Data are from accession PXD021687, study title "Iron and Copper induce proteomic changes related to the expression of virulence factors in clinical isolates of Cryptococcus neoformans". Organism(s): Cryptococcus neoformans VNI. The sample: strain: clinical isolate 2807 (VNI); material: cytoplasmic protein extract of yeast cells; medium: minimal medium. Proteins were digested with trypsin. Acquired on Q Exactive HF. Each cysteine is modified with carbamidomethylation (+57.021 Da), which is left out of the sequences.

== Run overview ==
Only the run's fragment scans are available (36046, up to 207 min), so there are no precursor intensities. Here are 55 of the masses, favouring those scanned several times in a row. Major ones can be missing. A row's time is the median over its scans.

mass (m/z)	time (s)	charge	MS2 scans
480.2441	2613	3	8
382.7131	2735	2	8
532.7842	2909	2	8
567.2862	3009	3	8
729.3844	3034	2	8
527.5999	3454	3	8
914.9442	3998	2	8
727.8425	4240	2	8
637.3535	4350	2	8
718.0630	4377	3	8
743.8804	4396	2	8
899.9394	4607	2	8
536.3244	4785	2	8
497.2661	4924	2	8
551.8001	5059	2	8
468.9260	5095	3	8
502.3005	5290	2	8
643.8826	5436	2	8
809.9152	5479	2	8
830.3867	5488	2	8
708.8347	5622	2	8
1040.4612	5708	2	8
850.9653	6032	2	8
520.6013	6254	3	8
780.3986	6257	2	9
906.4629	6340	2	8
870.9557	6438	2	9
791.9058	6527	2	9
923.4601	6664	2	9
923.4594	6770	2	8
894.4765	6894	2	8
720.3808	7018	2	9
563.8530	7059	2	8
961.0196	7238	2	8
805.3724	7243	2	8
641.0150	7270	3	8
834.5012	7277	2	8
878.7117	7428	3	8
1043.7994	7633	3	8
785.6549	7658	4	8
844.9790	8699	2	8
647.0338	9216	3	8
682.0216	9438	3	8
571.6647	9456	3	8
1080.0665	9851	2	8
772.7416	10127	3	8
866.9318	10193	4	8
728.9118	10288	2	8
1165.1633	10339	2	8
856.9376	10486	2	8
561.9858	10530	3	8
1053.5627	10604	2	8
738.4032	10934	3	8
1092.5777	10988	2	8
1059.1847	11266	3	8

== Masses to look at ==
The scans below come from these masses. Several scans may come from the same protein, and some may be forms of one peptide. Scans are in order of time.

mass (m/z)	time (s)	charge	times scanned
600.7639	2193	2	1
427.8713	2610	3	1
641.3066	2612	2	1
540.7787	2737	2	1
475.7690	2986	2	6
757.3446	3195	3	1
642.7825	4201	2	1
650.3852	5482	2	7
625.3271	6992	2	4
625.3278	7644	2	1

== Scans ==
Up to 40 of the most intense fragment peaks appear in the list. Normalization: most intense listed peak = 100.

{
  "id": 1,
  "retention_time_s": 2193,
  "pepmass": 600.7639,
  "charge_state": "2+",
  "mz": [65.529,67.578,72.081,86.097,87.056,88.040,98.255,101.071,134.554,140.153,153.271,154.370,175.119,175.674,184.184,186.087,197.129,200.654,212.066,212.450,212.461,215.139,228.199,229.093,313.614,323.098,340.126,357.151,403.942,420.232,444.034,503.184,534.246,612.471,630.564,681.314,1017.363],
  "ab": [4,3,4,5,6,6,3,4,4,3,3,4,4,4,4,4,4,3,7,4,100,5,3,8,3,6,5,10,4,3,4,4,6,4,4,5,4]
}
Annotation: 87.056 = a1; 101.071 = imm. Q; 175.119 = y1; 212.066 = b2-NH3; 229.093 = b2; 340.126 = b3-NH3; 357.151 = b3; 503.184 = b4-NH3; 534.246 = y4; 681.314 = y5
Call: NNQYFQACR - 99%
From: NADH-ubiquinone oxidoreductase (CNAG_05197, J9VJ49)

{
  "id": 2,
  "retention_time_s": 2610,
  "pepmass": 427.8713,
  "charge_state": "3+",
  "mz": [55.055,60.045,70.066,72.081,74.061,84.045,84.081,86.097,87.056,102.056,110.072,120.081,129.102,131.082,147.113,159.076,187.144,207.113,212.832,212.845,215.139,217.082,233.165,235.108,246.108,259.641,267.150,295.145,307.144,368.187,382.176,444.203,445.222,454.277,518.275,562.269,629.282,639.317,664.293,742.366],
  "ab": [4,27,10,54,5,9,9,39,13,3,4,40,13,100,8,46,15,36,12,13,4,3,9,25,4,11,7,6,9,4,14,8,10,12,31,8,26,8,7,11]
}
Annotation: 60.045 = a1; 74.061 = y1(2+); 84.045 = imm. Q-NH3; 84.081 = imm. K-NH3; 86.097 = imm. L/I; 110.072 = imm. H; 120.081 = imm. F; 129.102 = y1-H2O; 131.082 = a2; 147.113 = y1; 159.076 = b2; 207.113 = int SF-CO; 235.108 = int SF; 246.108 = b3; 267.150 = int FF-CO; 295.145 = int FF; 307.144 = y2; 382.176 = int SFF; 444.203 = y3; 445.222 = y7(2+); 562.269 = y9(2+); 629.282 = y5; 742.366 = y6
Call: SASFFIGQHCK - 99%
From: NADH-ubiquinone oxidoreductase (CNAG_05197, J9VJ49)

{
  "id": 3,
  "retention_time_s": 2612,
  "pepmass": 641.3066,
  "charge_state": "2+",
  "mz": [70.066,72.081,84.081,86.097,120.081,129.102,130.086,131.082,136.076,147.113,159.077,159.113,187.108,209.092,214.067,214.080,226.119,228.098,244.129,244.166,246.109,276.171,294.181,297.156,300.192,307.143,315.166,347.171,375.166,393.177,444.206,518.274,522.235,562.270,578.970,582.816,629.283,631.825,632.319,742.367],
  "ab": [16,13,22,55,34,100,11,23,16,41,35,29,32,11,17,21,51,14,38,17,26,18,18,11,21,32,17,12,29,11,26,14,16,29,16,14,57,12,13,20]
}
Same neutral mass as scan 2, in a different charge state and at about the same time. Recurring here: that scan's b2, b3, y1, y2, y3, y5, y6 and y9(2+).
Annotation: 84.081 = imm. K-NH3; 86.097 = imm. L/I; 120.081 = imm. F; 129.102 = y1-H2O; 130.086 = y1-NH3; 131.082 = a2; 147.113 = y1; 159.077 = b2; 228.098 = b3-H2O; 246.109 = b3; 307.143 = y2; 375.166 = b4-H2O; 393.177 = b4; 444.206 = y3; 522.235 = b5-H2O; 562.270 = y9(2+); 629.283 = y5; 742.367 = y6
Call: SASFFIGQHCK - 99%
From: NADH-ubiquinone oxidoreductase (CNAG_05197, J9VJ49)

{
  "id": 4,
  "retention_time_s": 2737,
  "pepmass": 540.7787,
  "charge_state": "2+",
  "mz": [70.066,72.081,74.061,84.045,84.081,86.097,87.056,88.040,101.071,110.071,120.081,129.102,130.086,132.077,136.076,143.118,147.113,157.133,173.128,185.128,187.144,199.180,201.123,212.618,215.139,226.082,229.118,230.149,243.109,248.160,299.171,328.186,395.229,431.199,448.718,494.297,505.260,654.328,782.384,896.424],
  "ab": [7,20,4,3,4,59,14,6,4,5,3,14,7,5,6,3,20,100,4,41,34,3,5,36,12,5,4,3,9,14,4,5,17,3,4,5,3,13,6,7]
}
Annotation: 72.081 = imm. V; 74.061 = imm. T; 84.045 = imm. Q-NH3; 84.081 = imm. K-NH3; 86.097 = imm. L/I; 87.056 = imm. N; 101.071 = imm. Q; 120.081 = imm. F; 129.102 = y1-H2O; 130.086 = y1-NH3; 147.113 = y1; 157.133 = a2; 185.128 = b2; 230.149 = y2-H2O; 243.109 = int NQ; 248.160 = y2; 299.171 = b3; 395.229 = y3; 448.718 = y7(2+); 494.297 = y4; 505.260 = y8(2+); 654.328 = y5; 782.384 = y6; 896.424 = y7
Call: ALNQCVFTK - 99%
From: NADH-ubiquinone oxidoreductase (CNAG_05197, J9VJ49)

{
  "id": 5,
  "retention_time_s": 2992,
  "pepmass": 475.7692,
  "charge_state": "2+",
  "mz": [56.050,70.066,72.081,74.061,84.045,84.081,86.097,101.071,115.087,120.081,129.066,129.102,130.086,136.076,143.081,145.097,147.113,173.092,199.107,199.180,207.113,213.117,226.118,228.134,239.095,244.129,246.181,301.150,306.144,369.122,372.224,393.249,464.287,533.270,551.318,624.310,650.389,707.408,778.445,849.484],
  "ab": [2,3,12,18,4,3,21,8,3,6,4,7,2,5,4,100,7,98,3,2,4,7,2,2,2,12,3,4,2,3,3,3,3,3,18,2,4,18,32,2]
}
Annotation: 72.081 = imm. V; 74.061 = a1; 84.081 = imm. K-NH3; 101.071 = int AG-CO; 115.087 = int AA-CO; 120.081 = imm. F; 129.066 = int AG; 129.102 = y1-H2O; 130.086 = y1-NH3; 143.081 = int AA; 145.097 = a2; 147.113 = y1; 173.092 = b2; 226.118 = b3-H2O; 228.134 = int AGV; 244.129 = b3; 246.181 = y2; 301.150 = b4; 306.144 = int SAF; 393.249 = y3; 464.287 = y4; 551.318 = y5; 650.389 = y6; 707.408 = y7; 778.445 = y8; 849.484 = y9
Call: TAAGVSAFVK - 99%
From: cytochrome-b5 reductase (CNAG_05462, J9VWT4)

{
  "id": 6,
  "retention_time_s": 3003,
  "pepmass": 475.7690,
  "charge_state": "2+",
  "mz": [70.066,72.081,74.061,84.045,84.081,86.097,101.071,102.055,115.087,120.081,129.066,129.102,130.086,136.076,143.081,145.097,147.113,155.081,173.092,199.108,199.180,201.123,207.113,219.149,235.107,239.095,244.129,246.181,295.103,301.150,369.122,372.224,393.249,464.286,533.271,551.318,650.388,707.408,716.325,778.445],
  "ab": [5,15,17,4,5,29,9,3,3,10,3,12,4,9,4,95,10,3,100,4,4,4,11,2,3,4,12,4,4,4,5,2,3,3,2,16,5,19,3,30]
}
The same precursor as scan 5 and at about the same time. The peaks in common include scan 5's y1, y2, y3, y4, y5, y6, y7 and y8.
Annotation: 72.081 = imm. V; 74.061 = a1; 84.081 = imm. K-NH3; 101.071 = int AG-CO; 115.087 = int AA-CO; 120.081 = imm. F; 129.066 = int AG; 129.102 = y1-H2O; 130.086 = y1-NH3; 143.081 = int AA; 145.097 = a2; 147.113 = y1; 155.081 = b2-H2O; 173.092 = b2; 244.129 = b3; 246.181 = y2; 301.150 = b4; 393.249 = y3; 464.286 = y4; 551.318 = y5; 650.388 = y6; 707.408 = y7; 778.445 = y8
Call: TAAGVSAFVK - 99%
From: cytochrome-b5 reductase (CNAG_05462, J9VWT4)

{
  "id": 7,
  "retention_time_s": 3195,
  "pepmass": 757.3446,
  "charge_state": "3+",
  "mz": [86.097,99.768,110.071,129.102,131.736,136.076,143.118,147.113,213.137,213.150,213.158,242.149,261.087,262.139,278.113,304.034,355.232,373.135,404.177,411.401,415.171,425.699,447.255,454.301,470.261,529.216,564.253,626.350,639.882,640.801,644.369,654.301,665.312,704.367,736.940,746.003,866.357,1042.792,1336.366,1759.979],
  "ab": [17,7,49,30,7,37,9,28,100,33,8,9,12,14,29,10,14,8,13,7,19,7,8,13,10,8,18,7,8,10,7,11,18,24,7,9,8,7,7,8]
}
Annotation: 86.097 = imm. L/I; 110.071 = imm. H; 129.102 = y1-H2O; 136.076 = imm. Y; 147.113 = y1; 261.087 = b2-NH3; 262.139 = y2; 278.113 = b2; 373.135 = int GEEG; 415.171 = b3; 447.255 = y4; 529.216 = b4; 564.253 = b9(2+); 640.801 = y11(2+)
Call: YNHNANIYHFSFGEEGKDK - 90%
From: cytochrome-b5 reductase (CNAG_05462, J9VWT4)

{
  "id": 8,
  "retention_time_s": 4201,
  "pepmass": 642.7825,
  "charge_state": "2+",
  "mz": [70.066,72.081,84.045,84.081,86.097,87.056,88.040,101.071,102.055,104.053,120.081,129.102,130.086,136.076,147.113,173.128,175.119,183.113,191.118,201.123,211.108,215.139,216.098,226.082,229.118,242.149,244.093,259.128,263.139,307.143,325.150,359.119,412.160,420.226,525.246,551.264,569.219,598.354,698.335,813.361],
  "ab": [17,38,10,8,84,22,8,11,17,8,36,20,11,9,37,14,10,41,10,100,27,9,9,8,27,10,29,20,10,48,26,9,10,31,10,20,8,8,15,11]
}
Annotation: 72.081 = imm. V; 84.045 = imm. E-H2O; 84.081 = imm. K-NH3; 86.097 = imm. L/I; 87.056 = imm. N; 88.040 = imm. D; 102.055 = a1; 104.053 = imm. M; 120.081 = imm. F; 129.102 = y1-H2O; 130.086 = y1-NH3; 147.113 = y1; 201.123 = a2; 211.108 = b2-H2O; 216.098 = int NE-CO; 226.082 = int NE-H2O; 229.118 = b2; 244.093 = int NE; 307.143 = y2; 325.150 = b3-H2O; 359.119 = int NED; 420.226 = y3; 551.264 = y4; 569.219 = b5-H2O; 698.335 = y5; 813.361 = y6
Call: EVNEDFMLCK - 99%
From: NADH-ubiquinone oxidoreductase (CNAG_05197, J9VJ49)

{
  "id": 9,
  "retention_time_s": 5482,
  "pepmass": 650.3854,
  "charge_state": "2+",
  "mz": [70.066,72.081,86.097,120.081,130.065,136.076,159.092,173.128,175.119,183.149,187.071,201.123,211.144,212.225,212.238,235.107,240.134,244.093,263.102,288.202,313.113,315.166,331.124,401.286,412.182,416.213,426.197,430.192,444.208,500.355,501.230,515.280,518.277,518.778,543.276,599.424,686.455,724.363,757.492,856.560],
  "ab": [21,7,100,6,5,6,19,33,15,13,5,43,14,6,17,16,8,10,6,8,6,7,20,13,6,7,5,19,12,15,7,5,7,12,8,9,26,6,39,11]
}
Annotation: 72.081 = imm. V; 86.097 = imm. L/I; 173.128 = a2; 175.119 = y1; 187.071 = int GE; 201.123 = b2; 240.134 = b3-H2O; 244.093 = int GGE; 288.202 = y2; 315.166 = b4; 331.124 = int SGGE; 401.286 = y3; 416.213 = a5; 426.197 = b5-H2O; 444.208 = b5; 500.355 = y4; 515.280 = a6; 543.276 = b6; 599.424 = y5; 686.455 = y6; 757.492 = y7; 856.560 = y8
Call: ISGGEVASVVLLR - 99%
From: cytochrome-b5 reductase (CNAG_05462, J9VWT4)

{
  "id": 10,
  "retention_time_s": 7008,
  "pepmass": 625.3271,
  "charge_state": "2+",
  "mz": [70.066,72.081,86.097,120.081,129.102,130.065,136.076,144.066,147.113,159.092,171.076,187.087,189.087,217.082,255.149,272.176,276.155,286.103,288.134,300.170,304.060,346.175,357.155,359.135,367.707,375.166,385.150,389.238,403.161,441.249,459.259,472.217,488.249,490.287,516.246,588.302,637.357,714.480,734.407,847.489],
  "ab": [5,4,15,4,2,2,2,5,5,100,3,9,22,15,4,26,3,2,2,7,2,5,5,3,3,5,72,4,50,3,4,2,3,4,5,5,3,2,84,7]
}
Annotation: 70.066 = imm. P; 86.097 = imm. L/I; 120.081 = imm. F; 129.102 = y1-H2O; 147.113 = y1; 159.092 = imm. W; 189.087 = a2; 217.082 = b2; 272.176 = int WI-CO; 276.155 = y2; 288.134 = int TW; 300.170 = int WI; 346.175 = int PFT; 367.707 = y6(2+); 375.166 = a3; 385.150 = b3-H2O; 389.238 = y3; 403.161 = b3; 459.259 = int IPFT; 488.249 = a4; 490.287 = y4; 516.246 = b4; 588.302 = int PFTLE; 637.357 = y5; 734.407 = y6; 847.489 = y7
Call: DTWIPFTLEK - 99%
From: cytochrome-b5 reductase (CNAG_05462, J9VWT4)

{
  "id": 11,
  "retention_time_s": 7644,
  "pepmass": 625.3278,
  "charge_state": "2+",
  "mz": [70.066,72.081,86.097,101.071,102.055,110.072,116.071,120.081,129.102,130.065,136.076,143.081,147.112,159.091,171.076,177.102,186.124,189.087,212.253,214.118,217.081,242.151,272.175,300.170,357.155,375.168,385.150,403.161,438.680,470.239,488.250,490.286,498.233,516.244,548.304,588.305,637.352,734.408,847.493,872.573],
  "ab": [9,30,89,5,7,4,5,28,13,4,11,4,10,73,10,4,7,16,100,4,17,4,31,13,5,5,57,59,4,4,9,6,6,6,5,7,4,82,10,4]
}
The same precursor as scan 10, but 11 min later. Shared peaks include scan 10's b2, b3, b4, y1, y4, y5, y6 and y7.
Annotation: 70.066 = imm. P; 86.097 = imm. L/I; 102.055 = imm. E; 120.081 = imm. F; 129.102 = y1-H2O; 147.112 = y1; 159.091 = imm. W; 189.087 = a2; 217.081 = b2; 272.175 = int WI-CO; 300.170 = int WI; 375.168 = a3; 385.150 = b3-H2O; 403.161 = b3; 488.250 = a4; 490.286 = y4; 498.233 = b4-H2O; 516.244 = b4; 588.305 = int PFTLE; 637.352 = y5; 734.408 = y6; 847.493 = y7
Call: DTWIPFTLEK - 99%
From: cytochrome-b5 reductase (CNAG_05462, J9VWT4)

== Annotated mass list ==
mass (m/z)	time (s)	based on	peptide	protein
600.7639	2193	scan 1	NNQYFQACR	NADH-ubiquinone oxidoreductase (J9VJ49)
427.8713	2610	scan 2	SASFFIGQHCK	NADH-ubiquinone oxidoreductase (J9VJ49)
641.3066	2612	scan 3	SASFFIGQHCK	NADH-ubiquinone oxidoreductase (J9VJ49)
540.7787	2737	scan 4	ALNQCVFTK	NADH-ubiquinone oxidoreductase (J9VJ49)
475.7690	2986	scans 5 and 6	TAAGVSAFVK	cytochrome-b5 reductase (J9VWT4)
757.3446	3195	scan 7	YNHNANIYHFSFGEEGKDK	cytochrome-b5 reductase (J9VWT4)
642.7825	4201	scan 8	EVNEDFMLCK	NADH-ubiquinone oxidoreductase (J9VJ49)
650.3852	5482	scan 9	ISGGEVASVVLLR	cytochrome-b5 reductase (J9VWT4)
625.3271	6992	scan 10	DTWIPFTLEK	cytochrome-b5 reductase (J9VWT4)
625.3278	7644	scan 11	DTWIPFTLEK	cytochrome-b5 reductase (J9VWT4)

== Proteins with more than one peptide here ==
- Scans 1, 2, 3, 4 and 8: 4 peptides of NADH-ubiquinone oxidoreductase (CNAG_05197, J9VJ49). These scans cover residues 39-59, 104-112 and 117-125 of its 155 residues.
- Scans 5, 6, 7, 9, 10 and 11: 4 peptides of cytochrome-b5 reductase (CNAG_05462, J9VWT4). These scans cover residues 84-103 and 107-138 of its 352 residues.